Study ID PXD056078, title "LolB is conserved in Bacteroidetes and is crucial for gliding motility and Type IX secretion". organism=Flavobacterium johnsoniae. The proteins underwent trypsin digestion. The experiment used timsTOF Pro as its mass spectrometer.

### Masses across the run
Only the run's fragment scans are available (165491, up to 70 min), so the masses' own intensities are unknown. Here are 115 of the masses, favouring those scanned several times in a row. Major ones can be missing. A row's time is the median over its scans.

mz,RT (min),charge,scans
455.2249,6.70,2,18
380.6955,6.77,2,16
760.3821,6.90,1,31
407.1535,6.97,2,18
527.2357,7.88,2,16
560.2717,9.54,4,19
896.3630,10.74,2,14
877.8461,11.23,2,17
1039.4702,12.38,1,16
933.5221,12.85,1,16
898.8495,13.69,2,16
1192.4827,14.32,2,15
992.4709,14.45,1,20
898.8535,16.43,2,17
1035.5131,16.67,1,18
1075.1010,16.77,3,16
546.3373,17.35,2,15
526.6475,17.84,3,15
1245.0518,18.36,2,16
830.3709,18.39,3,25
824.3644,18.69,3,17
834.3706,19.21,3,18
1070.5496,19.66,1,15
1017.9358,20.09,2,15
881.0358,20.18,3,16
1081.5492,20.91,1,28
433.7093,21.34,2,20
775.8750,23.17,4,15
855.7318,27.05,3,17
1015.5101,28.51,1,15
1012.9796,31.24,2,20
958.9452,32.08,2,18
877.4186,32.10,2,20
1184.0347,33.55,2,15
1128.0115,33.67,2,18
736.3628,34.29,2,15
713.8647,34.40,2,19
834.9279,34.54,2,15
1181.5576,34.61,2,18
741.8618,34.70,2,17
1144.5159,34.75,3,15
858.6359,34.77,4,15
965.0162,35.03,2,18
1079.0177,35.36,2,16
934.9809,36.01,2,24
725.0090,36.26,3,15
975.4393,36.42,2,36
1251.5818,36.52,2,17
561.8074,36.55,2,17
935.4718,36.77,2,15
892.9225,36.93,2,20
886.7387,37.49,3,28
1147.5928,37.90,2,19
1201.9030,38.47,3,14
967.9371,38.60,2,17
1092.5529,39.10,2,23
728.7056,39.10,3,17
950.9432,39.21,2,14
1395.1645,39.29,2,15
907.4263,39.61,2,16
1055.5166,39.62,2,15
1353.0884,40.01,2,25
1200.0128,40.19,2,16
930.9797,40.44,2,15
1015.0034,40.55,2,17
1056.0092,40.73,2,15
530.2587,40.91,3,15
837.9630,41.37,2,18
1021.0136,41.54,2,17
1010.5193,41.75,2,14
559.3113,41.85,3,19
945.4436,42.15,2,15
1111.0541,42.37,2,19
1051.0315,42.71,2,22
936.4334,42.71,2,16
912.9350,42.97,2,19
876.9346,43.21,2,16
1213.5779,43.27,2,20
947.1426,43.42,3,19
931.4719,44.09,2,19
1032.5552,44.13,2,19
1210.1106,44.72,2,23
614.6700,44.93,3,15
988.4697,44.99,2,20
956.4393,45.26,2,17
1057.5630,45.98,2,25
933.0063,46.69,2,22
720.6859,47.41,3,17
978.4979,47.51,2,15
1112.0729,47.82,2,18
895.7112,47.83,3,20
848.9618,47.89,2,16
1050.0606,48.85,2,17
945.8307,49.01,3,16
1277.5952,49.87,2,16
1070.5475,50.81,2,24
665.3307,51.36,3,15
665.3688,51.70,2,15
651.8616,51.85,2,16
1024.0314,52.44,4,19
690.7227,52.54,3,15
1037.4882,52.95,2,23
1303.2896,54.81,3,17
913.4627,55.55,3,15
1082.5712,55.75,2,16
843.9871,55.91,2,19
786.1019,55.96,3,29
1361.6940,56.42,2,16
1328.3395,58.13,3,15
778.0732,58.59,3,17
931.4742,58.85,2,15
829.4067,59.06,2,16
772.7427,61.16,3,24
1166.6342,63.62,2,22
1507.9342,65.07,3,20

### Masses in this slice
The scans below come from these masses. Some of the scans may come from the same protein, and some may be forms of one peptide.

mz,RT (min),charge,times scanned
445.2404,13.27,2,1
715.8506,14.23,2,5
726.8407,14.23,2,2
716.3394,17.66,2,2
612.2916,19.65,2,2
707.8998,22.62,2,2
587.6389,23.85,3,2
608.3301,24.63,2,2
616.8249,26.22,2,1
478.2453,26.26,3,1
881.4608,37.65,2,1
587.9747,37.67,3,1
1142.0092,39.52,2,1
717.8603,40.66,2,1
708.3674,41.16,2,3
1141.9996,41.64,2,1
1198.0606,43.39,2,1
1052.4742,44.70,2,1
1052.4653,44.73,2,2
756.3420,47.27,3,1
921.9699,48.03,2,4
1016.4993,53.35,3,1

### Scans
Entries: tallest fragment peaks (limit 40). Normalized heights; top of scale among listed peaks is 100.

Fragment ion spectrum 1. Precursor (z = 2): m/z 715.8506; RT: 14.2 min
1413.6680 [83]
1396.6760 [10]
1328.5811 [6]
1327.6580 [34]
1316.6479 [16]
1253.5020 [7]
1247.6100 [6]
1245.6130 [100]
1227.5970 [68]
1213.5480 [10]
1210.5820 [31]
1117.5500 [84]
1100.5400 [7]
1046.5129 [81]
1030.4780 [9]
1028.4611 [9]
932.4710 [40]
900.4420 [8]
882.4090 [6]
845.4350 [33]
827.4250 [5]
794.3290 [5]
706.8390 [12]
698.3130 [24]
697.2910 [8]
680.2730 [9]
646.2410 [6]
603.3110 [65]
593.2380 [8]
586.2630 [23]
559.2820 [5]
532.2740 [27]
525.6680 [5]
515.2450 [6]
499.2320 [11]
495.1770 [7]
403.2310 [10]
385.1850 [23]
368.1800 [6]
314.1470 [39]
Peak assignments:
* 403.2310 = y4
* 532.2740 = y5
* 603.3110 = y6
* 845.4350 = y8
* 932.4710 = y9
* 1046.5129 = y10
* 1117.5500 = y11
* 559.2820 = y11²⁺
* 1245.6130 = y12
* 1316.6479 = y13
* 314.1470 = b3
* 385.1850 = b4
* 499.2320 = b5
* 586.2630 = b6
* 1028.4611 = b10
* 1213.5480 = b12
* 515.2450 = y5-NH3
* 827.4250 = y8-H2O
* 1227.5970 = y12-H2O
* 697.2910 = b7-H2O
* 706.8390 = p-H2O²⁺
Proposed peptides:
1. NAQANSEIAENAAK, confident
Protein: GldL (gldL, Q5EGM4)

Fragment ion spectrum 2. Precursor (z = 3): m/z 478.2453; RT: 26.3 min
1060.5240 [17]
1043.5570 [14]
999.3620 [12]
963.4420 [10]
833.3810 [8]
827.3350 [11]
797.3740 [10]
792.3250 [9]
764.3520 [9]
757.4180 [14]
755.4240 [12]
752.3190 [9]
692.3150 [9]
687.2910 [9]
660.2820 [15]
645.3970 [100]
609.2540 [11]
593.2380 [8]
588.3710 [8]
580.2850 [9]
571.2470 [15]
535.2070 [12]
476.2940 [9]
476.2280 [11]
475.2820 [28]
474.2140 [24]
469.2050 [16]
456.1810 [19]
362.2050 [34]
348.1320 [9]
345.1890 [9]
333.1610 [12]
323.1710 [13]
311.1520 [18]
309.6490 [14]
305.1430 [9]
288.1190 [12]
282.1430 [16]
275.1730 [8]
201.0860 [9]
Peak assignments:
* 275.1730 = y2
* 362.2050 = y3
* 475.2820 = y4
* 588.3710 = y5
* 645.3970 = y6
* 201.0860 = b2
* 474.2140 = b5
* 660.2820 = b7
* 1043.5570 = y10-NH3
* 571.2470 = b6-H2O
* 288.1190 = int. ATD
Proposed peptides:
1. AETATDAQGLLSQK, confident
Protein: GldL (gldL, Q5EGM4)

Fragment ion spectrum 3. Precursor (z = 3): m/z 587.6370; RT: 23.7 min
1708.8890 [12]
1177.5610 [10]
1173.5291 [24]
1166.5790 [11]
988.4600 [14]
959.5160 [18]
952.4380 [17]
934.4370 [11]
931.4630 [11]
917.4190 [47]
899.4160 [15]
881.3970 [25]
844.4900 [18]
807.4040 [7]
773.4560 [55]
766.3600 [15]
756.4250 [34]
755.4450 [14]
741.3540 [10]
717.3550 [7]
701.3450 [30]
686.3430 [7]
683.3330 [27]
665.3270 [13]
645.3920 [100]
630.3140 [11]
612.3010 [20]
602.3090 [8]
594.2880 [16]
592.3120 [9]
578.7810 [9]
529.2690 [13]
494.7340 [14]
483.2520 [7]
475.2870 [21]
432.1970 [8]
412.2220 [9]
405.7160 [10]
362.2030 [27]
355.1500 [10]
Relative to scan 2, this peptide measures about 328.18 Da heavier. Recurring here: scan 2's y3, y4 and y6. Moved by the same mass: scan 2's b2 to 529.2690 (b5 here), b7 to 988.4600 (b10 here).
Peak assignments:
* 362.2030 = y3
* 475.2870 = y4
* 645.3920 = y6
* 773.4560 = y7
* 844.4900 = y8
* 959.5160 = y9
* 529.2690 = b5
* 630.3140 = b6
* 701.3450 = b7
* 917.4190 = b9
* 988.4600 = b10
* 494.7340 = b10²⁺
* 1173.5291 = b12
* 755.4450 = y7-H2O
* 756.4250 = y7-NH3
* 612.3010 = b6-H2O
* 683.3330 = b7-H2O
* 899.4160 = b9-H2O
Proposed peptides:
1. EAKAETATDAQGLLSQK, confident
Protein: GldL (gldL, Q5EGM4)

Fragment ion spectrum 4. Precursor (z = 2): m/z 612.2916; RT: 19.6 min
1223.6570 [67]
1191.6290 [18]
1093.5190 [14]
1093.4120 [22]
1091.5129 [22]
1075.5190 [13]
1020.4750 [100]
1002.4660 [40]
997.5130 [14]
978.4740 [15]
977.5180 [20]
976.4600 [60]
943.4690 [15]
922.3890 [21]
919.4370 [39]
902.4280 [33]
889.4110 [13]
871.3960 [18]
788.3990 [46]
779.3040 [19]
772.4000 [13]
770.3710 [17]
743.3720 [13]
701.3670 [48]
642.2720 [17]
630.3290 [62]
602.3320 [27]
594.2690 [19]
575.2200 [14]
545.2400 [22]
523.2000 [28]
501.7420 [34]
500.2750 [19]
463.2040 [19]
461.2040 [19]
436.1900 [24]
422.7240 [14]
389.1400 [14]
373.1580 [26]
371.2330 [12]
Peak assignments:
* 436.1900 = y4
* 371.2330 = b3
* 630.3290 = b5
* 701.3670 = b6
* 788.3990 = b7
* 919.4370 = b8
* 1020.4750 = b9
* 1091.5129 = b10
* 902.4280 = b8-NH3
* 1002.4660 = b9-H2O
* 501.7420 = b9-H2O²⁺
* 602.3320 = a5
Proposed peptides:
1. LKEQMASMTAN, confident
Protein: GldL (gldL, Q5EGM4)

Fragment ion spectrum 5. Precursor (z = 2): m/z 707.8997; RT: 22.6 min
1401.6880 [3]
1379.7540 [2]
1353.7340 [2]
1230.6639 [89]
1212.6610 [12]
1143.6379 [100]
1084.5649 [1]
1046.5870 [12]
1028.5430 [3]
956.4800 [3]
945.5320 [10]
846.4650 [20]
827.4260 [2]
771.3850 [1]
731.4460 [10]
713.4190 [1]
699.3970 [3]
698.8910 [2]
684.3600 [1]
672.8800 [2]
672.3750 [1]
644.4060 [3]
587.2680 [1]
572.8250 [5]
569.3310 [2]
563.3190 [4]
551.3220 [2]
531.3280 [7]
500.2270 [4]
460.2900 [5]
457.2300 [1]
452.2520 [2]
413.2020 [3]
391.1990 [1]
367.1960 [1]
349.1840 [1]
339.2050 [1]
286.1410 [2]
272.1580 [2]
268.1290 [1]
Peak assignments:
* 460.2900 = y4
* 531.3280 = y5
* 644.4060 = y6
* 731.4460 = y7
* 846.4650 = y8
* 945.5320 = y9
* 1046.5870 = y10
* 1143.6379 = y11
* 1230.6639 = y12
* 672.3750 = y13²⁺
* 272.1580 = b3
* 569.3310 = b6
* 684.3600 = b7
* 771.3850 = b8
* 713.4190 = y7-H2O
* 563.3190 = y11-H2O²⁺
* 1212.6610 = y12-H2O
* 452.2520 = b5-H2O
* 551.3220 = b6-H2O
* 698.8910 = p-H2O²⁺
* 699.3970 = p-NH3²⁺
* 268.1290 = int. SPT-H2O
* 286.1410 = int. SPT
* 413.2020 = int. PTVD
Proposed peptides:
1. AISPTVDSIAGQKK, confident
Protein: GldL (gldL, Q5EGM4)

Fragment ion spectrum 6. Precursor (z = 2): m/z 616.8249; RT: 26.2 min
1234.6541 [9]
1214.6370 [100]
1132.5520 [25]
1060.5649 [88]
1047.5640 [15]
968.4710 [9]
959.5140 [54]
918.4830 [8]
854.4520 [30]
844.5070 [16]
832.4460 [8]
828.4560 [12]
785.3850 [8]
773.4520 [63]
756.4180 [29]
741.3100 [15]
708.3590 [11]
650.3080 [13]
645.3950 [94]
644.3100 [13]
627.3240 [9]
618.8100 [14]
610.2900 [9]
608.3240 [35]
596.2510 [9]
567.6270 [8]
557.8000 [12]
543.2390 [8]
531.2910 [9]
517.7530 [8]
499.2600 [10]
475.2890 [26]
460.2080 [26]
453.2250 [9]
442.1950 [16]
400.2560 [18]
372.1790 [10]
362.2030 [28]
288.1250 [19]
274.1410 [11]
Against scan 2, the neutral mass is about 200.08 Da lighter. The peaks in common include that scan's y3, y4 and y6. Moved by the same mass: that scan's b5 to 274.1410 (b3 here), b7 to 460.2080 (b5 here).
Peak assignments:
* 362.2030 = y3
* 475.2890 = y4
* 645.3950 = y6
* 773.4520 = y7
* 959.5140 = y9
* 1060.5649 = y10
* 274.1410 = b3
* 460.2080 = b5
* 756.4180 = y7-NH3
* 557.8000 = y11-NH3²⁺
* 442.1950 = b5-H2O
* 608.3240 = p-NH3²⁺
Proposed peptides:
1. TATDAQGLLSQK, confident
Protein: GldL (gldL, Q5EGM4)

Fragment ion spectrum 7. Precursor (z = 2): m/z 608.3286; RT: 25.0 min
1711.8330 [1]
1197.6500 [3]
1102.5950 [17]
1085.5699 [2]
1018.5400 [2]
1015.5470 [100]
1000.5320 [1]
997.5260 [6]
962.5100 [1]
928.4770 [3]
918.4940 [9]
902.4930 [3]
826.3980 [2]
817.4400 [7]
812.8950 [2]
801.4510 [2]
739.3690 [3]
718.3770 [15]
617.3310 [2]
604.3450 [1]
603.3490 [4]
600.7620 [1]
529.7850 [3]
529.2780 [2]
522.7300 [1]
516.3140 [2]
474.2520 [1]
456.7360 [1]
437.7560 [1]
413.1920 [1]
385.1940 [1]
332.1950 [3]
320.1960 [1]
Peak assignments:
* 332.1950 = y3
* 516.3140 = y5
* 603.3490 = y6
* 718.3770 = y7
* 817.4400 = y8
* 918.4940 = y9
* 1015.5470 = y10
Proposed peptides:
1. ISPTVDSIAGQK, confident
Protein: GldL (gldL, Q5EGM4)

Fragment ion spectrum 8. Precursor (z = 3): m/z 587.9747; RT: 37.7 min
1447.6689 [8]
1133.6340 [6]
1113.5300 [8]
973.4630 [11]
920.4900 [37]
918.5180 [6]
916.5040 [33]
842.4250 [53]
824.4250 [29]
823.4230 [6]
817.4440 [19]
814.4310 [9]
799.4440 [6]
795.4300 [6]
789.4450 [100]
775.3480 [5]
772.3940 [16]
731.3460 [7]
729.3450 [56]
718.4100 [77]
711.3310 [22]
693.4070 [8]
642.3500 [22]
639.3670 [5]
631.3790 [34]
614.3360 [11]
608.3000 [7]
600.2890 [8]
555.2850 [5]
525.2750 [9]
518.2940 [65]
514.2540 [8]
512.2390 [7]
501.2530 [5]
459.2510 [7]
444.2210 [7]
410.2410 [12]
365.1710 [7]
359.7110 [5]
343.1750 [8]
Peak assignments:
* 518.2940 = y5
* 631.3790 = y6
* 718.4100 = y7
* 359.7110 = y7²⁺
* 789.4450 = y8
* 920.4900 = y9
* 600.2890 = b6
* 729.3450 = b7
* 365.1710 = b7²⁺
* 842.4250 = b8
* 973.4630 = b9
* 410.2410 = b4-H2O
* 525.2750 = b5-H2O
* 711.3310 = b7-H2O
* 824.4250 = b8-H2O
* 1113.5300 = b11-H2O
* 814.4310 = a8
Proposed peptides:
1. EAKVDGELMASLGNSIK, fairly confident
Protein: GldL (gldL, Q5EGM4)

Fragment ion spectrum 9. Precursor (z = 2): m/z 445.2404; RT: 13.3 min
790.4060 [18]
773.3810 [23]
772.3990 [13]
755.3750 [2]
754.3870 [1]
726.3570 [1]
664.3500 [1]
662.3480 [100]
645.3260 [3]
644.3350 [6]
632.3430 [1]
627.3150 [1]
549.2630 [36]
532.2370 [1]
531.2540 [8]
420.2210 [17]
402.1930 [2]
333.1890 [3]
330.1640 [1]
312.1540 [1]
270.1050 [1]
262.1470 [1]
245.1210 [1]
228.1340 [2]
Peak assignments:
* 333.1890 = y3
* 420.2210 = y4
* 549.2630 = y5
* 662.3480 = y6
* 790.4060 = y7
* 228.1340 = b2
* 531.2540 = y5-H2O
* 532.2370 = y5-NH3
* 644.3350 = y6-H2O
* 645.3260 = y6-NH3
* 772.3990 = y7-H2O
* 773.3810 = y7-NH3
* 312.1540 = int. LES-H2O
* 330.1640 = int. LES
Proposed peptides:
1. VQLESASR, confident
Protein: GldL (gldL, Q5EGM4)

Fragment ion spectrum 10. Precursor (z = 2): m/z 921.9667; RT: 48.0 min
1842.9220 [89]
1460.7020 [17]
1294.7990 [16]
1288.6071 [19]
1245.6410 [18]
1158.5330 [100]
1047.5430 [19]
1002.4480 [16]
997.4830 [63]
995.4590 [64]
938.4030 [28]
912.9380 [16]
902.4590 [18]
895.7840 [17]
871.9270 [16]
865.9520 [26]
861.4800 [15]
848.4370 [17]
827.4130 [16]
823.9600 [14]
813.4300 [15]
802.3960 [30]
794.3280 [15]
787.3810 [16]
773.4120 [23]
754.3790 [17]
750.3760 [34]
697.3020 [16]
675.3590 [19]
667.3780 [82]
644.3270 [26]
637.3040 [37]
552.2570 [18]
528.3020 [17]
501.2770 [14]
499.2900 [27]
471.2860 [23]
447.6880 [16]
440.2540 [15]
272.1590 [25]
Peak assignments:
* 637.3040 = y6
* 750.3760 = y7
* 995.4590 = y10
* 1158.5330 = y11
* 272.1590 = b3
* 499.2900 = b5
* 848.4370 = b8
* 667.3780 = b7-H2O
* 912.9380 = p-H2O²⁺
Proposed peptides:
1. IASLNSVYGGMLSAMSNK, fairly confident
Protein: GldL (gldL, Q5EGM4)

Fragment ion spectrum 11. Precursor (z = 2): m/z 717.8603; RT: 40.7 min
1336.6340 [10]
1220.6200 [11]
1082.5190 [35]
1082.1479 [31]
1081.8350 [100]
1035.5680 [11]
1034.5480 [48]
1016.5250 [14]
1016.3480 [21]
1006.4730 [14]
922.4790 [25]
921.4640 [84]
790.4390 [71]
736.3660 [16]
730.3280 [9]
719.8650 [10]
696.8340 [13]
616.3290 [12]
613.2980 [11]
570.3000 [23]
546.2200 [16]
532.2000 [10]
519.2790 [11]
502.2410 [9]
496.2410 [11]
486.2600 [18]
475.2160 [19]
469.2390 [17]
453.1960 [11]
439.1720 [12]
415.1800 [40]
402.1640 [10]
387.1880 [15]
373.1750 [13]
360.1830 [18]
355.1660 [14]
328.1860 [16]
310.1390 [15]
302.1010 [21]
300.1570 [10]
Peak assignments:
* 519.2790 = y5
* 790.4390 = y8
* 921.4640 = y9
* 1034.5480 = y10
* 1220.6200 = y12
* 502.2410 = y5-NH3
* 1016.5250 = y10-H2O
* 496.2410 = b5-H2O
* 300.1570 = int. GEL
* 302.1010 = int. DGE
* 373.1750 = int. SLGN(deam)
* 415.1800 = int. DGEL
Proposed peptides:
1. VDGELMASLGN(deam)SIK, fairly confident
Protein: GldL (gldL, Q5EGM4)

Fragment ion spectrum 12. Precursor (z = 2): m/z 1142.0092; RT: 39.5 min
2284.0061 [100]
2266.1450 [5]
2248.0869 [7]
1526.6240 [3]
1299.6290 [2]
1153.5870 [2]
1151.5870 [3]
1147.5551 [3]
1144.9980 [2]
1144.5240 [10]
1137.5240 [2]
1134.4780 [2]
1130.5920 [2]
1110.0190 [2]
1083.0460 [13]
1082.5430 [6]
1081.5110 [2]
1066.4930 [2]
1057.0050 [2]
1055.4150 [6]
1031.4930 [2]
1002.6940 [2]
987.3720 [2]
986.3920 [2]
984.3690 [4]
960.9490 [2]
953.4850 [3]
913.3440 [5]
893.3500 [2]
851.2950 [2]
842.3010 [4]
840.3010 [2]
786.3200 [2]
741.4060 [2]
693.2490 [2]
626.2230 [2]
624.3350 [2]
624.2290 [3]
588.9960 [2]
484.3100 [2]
Peak assignments:
* 624.3350 = y5
* 953.4850 = y8
* 1299.6290 = y11
* 624.2290 = b5
* 842.3010 = b7
* 913.3440 = b8
* 984.3690 = b9
* 1055.4150 = b10
* 693.2490 = b6-H2O
Proposed peptides:
1. YAEEMSMAAAQM(ox)ESLNSLYK, fairly confident
Protein: GldL (gldL, Q5EGM4)

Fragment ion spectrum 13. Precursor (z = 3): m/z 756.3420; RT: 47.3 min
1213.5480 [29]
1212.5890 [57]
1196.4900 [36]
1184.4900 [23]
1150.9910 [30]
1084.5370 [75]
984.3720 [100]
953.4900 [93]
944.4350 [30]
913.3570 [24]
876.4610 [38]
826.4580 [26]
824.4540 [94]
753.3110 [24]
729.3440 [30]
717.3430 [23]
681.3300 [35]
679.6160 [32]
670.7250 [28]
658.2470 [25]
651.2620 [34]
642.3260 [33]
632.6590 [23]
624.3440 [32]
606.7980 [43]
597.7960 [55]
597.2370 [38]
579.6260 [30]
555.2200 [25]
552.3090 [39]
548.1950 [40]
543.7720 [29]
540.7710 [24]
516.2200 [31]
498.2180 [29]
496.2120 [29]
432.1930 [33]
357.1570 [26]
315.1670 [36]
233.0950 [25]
Against scan 12, this peptide measures about 16.00 Da lighter. Shared peaks include that scan's b8, b9, y5 and y8.
Peak assignments:
* 624.3440 = y5
* 824.4540 = y7
* 953.4900 = y8
* 1084.5370 = y9
* 1212.5890 = y10
* 606.7980 = y10²⁺
* 642.3260 = y11²⁺
* 913.3570 = b8
* 984.3720 = b9
* 597.7960 = y10-H2O²⁺
* 315.1670 = int. SLN
Proposed peptides:
1. YAEEMSMAAAQMESLNSLYK, fairly confident
Protein: GldL (gldL, Q5EGM4)

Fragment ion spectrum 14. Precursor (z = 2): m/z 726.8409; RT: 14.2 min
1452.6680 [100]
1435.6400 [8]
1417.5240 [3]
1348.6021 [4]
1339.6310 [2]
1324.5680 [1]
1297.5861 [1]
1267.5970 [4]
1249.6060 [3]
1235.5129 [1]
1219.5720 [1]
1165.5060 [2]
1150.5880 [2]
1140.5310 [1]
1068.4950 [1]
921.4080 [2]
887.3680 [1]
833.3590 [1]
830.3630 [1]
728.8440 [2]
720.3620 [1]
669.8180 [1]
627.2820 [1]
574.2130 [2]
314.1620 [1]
Peak assignments:
* 1068.4950 = y10
* 1267.5970 = y12
* 669.8180 = y13²⁺
* 921.4080 = b9
* 1235.5129 = b12
* 1452.6680 = p
Proposed peptides:
1. NAQANSEIAENAAK with a sodium ion in place of a proton (+21.982 Da) (unlocalised), tentative
Protein: GldL (gldL, Q5EGM4), if the peptide is right

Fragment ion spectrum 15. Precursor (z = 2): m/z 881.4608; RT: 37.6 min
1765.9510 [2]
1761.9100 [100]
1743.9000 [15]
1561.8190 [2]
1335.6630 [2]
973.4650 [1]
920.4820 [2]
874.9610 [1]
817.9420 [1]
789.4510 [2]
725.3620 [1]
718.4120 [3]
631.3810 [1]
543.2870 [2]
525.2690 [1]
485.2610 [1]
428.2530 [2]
Same neutral mass as scan 8, at another charge and at about the same time. The peaks in common include scan 8's b9, y6, y7, y8 and y9.
Peak assignments:
* 631.3810 = y6
* 718.4120 = y7
* 789.4510 = y8
* 920.4820 = y9
* 1561.8190 = y15
* 428.2530 = b4
* 543.2870 = b5
* 973.4650 = b9
* 525.2690 = b5-H2O
* 1761.9100 = p
Proposed peptides:
1. EAKVDGELMASLGNSIK, fairly confident
Protein: GldL (gldL, Q5EGM4)

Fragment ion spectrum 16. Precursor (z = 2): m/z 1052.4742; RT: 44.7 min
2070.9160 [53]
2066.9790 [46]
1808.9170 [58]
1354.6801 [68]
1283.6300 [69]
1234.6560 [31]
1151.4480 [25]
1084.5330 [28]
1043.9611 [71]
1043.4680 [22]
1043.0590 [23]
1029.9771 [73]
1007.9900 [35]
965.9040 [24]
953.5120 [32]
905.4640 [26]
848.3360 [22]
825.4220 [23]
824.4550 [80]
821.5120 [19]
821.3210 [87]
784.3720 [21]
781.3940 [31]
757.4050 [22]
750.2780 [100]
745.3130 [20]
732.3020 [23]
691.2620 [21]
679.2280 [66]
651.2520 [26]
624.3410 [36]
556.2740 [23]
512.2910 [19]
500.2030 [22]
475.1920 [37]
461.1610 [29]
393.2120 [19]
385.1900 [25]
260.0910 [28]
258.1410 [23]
Against scan 13, the neutral mass is about 163.07 Da lighter. Recurring here: that scan's y5, y7, y8 and y9. Shifted by that mass: scan 13's b8 to 750.2780 (b7 here), b9 to 821.3210 (b8 here).
Peak assignments:
* 624.3410 = y5
* 824.4550 = y7
* 953.5120 = y8
* 1084.5330 = y9
* 1283.6300 = y11
* 1354.6801 = y12
* 461.1610 = b4
* 750.2780 = b7
* 821.3210 = b8
* 1151.4480 = b11
* 1043.4680 = p-H2O²⁺
* 1043.9611 = p-NH3²⁺
Proposed peptides:
1. AEEMSMAAAQMESLNSLYK, fairly confident
Protein: GldL (gldL, Q5EGM4)

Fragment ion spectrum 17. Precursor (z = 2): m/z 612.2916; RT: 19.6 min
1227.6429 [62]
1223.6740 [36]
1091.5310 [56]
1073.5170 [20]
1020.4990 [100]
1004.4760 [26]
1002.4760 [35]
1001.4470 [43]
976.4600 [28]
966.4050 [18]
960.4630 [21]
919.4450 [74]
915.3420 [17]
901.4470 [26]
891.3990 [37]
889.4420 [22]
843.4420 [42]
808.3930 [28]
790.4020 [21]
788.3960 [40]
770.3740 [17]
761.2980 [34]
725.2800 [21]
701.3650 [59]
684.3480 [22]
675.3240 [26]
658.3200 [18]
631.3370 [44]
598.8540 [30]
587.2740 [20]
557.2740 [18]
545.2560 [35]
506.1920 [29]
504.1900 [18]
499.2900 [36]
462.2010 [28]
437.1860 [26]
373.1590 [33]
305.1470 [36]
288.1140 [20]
The same precursor as scan 4 and at about the same time. Recurring here: scan 4's b6, b7, b8 and b10.
Peak assignments:
* 305.1470 = y3
* 499.2900 = b4
* 701.3650 = b6
* 788.3960 = b7
* 919.4450 = b8
* 1020.4990 = b9
* 1091.5310 = b10
* 288.1140 = y3-NH3
* 506.1920 = y5-NH3
* 684.3480 = b6-NH3
* 901.4470 = b8-H2O
* 1002.4760 = b9-H2O
* 1073.5170 = b10-H2O
Proposed peptides:
1. LKEQMASMTAN, confident
Protein: GldL (gldL, Q5EGM4)

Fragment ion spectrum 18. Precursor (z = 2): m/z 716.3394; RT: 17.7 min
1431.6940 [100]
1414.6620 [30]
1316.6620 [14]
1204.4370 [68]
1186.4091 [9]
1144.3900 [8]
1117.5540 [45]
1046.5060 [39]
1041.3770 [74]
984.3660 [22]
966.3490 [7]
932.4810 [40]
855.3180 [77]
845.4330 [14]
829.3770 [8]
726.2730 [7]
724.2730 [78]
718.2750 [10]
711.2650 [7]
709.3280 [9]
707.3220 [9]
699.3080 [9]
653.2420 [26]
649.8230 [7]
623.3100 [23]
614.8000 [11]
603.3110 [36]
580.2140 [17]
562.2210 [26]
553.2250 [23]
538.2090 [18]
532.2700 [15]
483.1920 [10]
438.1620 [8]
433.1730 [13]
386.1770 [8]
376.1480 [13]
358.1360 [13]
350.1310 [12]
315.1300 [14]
Against scan 1, this peptide measures about 0.98 Da heavier. Recurring here: that scan's y5, y6, y8, y9, y10, y11 and y13. Moved by the same mass: scan 1's b3 to 315.1300.
Peak assignments:
* 532.2700 = y5
* 603.3110 = y6
* 845.4330 = y8
* 932.4810 = y9
* 1046.5060 = y10
* 1117.5540 = y11
* 623.3100 = y12²⁺
* 1316.6620 = y13
* 315.1300 = b3
* 829.3770 = b8
* 614.8000 = y12-NH3²⁺
* 649.8230 = y13-H2O²⁺
* 483.1920 = b5-NH3
* 707.3220 = p-H2O²⁺
Proposed peptides:
1. N(deam)AQANSEIAENAAK, fairly confident
2. NAQ(deam)ANSEIAENAAK, doubtful
The doubt is over which residue is modified.
Protein: GldL (gldL, Q5EGM4)

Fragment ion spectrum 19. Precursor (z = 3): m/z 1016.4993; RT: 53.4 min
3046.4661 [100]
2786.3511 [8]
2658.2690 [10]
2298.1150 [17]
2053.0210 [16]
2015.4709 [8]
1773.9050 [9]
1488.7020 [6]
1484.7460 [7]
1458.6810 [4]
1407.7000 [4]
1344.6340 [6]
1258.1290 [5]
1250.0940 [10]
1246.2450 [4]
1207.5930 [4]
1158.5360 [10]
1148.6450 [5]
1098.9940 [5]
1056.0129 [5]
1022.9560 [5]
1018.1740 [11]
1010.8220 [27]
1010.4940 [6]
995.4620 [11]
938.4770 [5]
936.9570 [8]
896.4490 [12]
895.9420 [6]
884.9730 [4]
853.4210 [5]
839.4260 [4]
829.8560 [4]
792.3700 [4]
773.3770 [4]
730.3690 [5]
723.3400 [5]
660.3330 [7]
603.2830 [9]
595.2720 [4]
Relative to scan 10, the neutral mass is about 1204.56 Da heavier. The peaks in common include that scan's y10 and y11. Moved by the same mass: scan 10's b8 to 2053.0210 (b19 here).
Peak assignments:
* 995.4620 = y10
* 1158.5360 = y11
* 1344.6340 = y13
* 1458.6810 = y14
* 603.2830 = b11²⁺
* 895.9420 = b17²⁺
* 2053.0210 = b19
* 2298.1150 = b22
* 1056.0129 = y21-H2O²⁺
* 936.9570 = b18-NH3²⁺
* 1010.4940 = p-H2O³⁺
* 1010.8220 = p-NH3³⁺
* 896.4490 = b17²⁺ M+1
Proposed peptides:
1. LKEQMASMTANIASLNSVYGGMLSAMSNK, fairly confident
Protein: GldL (gldL, Q5EGM4)

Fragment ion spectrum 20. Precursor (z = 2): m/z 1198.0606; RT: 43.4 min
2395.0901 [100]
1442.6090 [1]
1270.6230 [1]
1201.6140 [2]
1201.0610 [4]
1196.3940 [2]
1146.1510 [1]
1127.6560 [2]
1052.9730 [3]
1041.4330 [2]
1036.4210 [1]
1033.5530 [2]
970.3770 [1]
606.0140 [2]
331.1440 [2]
Peak assignments:
* 1041.4330 = b9
* 1442.6090 = b13
* 2395.0901 = p
Proposed peptides:
1. KYAEEMSMAAAQMESLNSLYK, tentative
Protein: GldL (gldL, Q5EGM4), if the peptide is right

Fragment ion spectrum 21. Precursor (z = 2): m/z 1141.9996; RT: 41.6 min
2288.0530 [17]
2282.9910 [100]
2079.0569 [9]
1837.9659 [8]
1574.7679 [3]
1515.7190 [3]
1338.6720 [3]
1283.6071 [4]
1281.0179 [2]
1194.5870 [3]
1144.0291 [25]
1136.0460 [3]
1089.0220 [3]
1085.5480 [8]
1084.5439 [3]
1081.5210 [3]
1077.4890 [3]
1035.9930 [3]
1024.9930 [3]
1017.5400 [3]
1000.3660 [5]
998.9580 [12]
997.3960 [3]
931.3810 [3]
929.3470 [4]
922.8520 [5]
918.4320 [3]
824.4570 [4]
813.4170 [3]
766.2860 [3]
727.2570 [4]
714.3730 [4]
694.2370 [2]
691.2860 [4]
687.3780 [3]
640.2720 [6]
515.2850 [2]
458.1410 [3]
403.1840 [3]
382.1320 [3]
Against scan 13, this peptide measures about 15.98 Da heavier. Shared peaks include that scan's y7 and y9. Shifted by that mass: that scan's b8 to 929.3470, b9 to 1000.3660.
Peak assignments:
* 824.4570 = y7
* 1084.5439 = y9
* 1283.6071 = y11
* 727.2570 = b6
* 929.3470 = b8
* 1000.3660 = b9
* 1194.5870 = y10-H2O
* 2282.9910 = p
Proposed peptides:
1. YAEEM(ox)SMAAAQMESLNSLYK, tentative
2. YAEEMSM(ox)AAAQMESLNSLYK, doubtful
The doubt is over which residue is modified.
Protein: GldL (gldL, Q5EGM4)

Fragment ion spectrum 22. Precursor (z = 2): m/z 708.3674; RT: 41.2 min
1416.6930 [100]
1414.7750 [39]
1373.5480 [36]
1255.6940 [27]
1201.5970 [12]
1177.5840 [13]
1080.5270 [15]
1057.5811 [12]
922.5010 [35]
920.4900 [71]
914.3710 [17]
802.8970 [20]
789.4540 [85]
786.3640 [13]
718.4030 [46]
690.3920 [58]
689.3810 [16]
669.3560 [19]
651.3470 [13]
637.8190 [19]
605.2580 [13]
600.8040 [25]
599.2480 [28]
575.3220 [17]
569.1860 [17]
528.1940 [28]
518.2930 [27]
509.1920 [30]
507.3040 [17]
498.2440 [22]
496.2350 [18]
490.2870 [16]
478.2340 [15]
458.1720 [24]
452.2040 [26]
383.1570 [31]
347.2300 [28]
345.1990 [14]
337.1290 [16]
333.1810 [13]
Peak assignments:
* 347.2300 = y3
* 518.2930 = y5
* 718.4030 = y7
* 789.4540 = y8
* 920.4900 = y9
* 383.1570 = b4
* 496.2350 = b5
* 478.2340 = b5-H2O
Proposed peptides:
1. VD(-h2o)GELMASLGNSIK, doubtful
2. VDGE(-h2o)LMASLGNSIK, doubtful
The doubt is over which residue is modified.
Protein: GldL (gldL, Q5EGM4), if the peptide is right

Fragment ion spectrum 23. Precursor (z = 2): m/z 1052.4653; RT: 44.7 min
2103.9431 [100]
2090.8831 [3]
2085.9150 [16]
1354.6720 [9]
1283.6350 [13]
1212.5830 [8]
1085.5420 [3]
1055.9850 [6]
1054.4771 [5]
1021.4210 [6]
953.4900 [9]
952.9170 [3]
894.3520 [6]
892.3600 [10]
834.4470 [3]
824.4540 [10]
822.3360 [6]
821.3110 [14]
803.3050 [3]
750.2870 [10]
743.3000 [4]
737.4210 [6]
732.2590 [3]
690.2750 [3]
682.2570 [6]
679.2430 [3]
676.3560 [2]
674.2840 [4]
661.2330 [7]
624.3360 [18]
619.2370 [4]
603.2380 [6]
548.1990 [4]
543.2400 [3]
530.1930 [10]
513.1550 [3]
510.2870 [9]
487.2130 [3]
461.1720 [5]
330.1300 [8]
Same precursor as scan 16 and at about the same time. Shared peaks include scan 16's b4, b7, b8, y5, y7, y8, y11 and y12.
Peak assignments:
* 510.2870 = y4
* 624.3360 = y5
* 737.4210 = y6
* 824.4540 = y7
* 953.4900 = y8
* 1212.5830 = y10
* 1283.6350 = y11
* 1354.6720 = y12
* 330.1300 = b3
* 461.1720 = b4
* 548.1990 = b5
* 679.2430 = b6
* 750.2870 = b7
* 821.3110 = b8
* 892.3600 = b9
* 530.1930 = b5-H2O
* 661.2330 = b6-H2O
* 732.2590 = b7-H2O
* 803.3050 = b8-H2O
* 2103.9431 = p
Proposed peptides:
1. AEEMSMAAAQMESLNSLYK, confident
Protein: GldL (gldL, Q5EGM4)

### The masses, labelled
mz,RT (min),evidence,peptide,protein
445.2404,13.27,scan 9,VQLESASR,gldL
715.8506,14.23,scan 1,NAQANSEIAENAAK,gldL
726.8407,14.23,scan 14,NAQANSEIAENAAK + a sodium ion in place of a proton (+21.982 Da) (site open) (only a guess),"gldL, if the peptide is right"
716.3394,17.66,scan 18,N(deam)AQANSEIAENAAK (site uncertain),gldL
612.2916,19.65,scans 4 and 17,LKEQMASMTAN,gldL
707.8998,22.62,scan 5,AISPTVDSIAGQKK,gldL
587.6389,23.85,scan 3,EAKAETATDAQGLLSQK,gldL
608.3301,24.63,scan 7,ISPTVDSIAGQK,gldL
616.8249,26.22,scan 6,TATDAQGLLSQK,gldL
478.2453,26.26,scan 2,AETATDAQGLLSQK,gldL
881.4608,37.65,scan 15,EAKVDGELMASLGNSIK,gldL
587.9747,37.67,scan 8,EAKVDGELMASLGNSIK,gldL
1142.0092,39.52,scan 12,YAEEMSMAAAQM(ox)ESLNSLYK,gldL
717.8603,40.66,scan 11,VDGELMASLGN(deam)SIK,gldL
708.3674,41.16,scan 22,VD(-h2o)GELMASLGNSIK (only a guess),"gldL, if the peptide is right"
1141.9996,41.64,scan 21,YAEEM(ox)SMAAAQMESLNSLYK (site uncertain),gldL
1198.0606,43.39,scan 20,KYAEEMSMAAAQMESLNSLYK (uncertain),"gldL, if the peptide is right"
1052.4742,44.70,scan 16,AEEMSMAAAQMESLNSLYK,gldL
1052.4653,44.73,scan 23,AEEMSMAAAQMESLNSLYK,gldL
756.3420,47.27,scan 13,YAEEMSMAAAQMESLNSLYK,gldL
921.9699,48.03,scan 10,IASLNSVYGGMLSAMSNK,gldL
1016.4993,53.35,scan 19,LKEQMASMTANIASLNSVYGGMLSAMSNK,gldL

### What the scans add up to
- Scans 1, 2, 3, 4, 5, 6, 7, 8, 9, 10, 11, 12, 13, 15, 16, 17, 18, 19, 21 and 23: 14 peptides of GldL (gldL, Q5EGM4). These scans cover residues 83-99, 106-122 and 130-214 of its 215 residues. Scans 14, 20 and 22 may belong here too.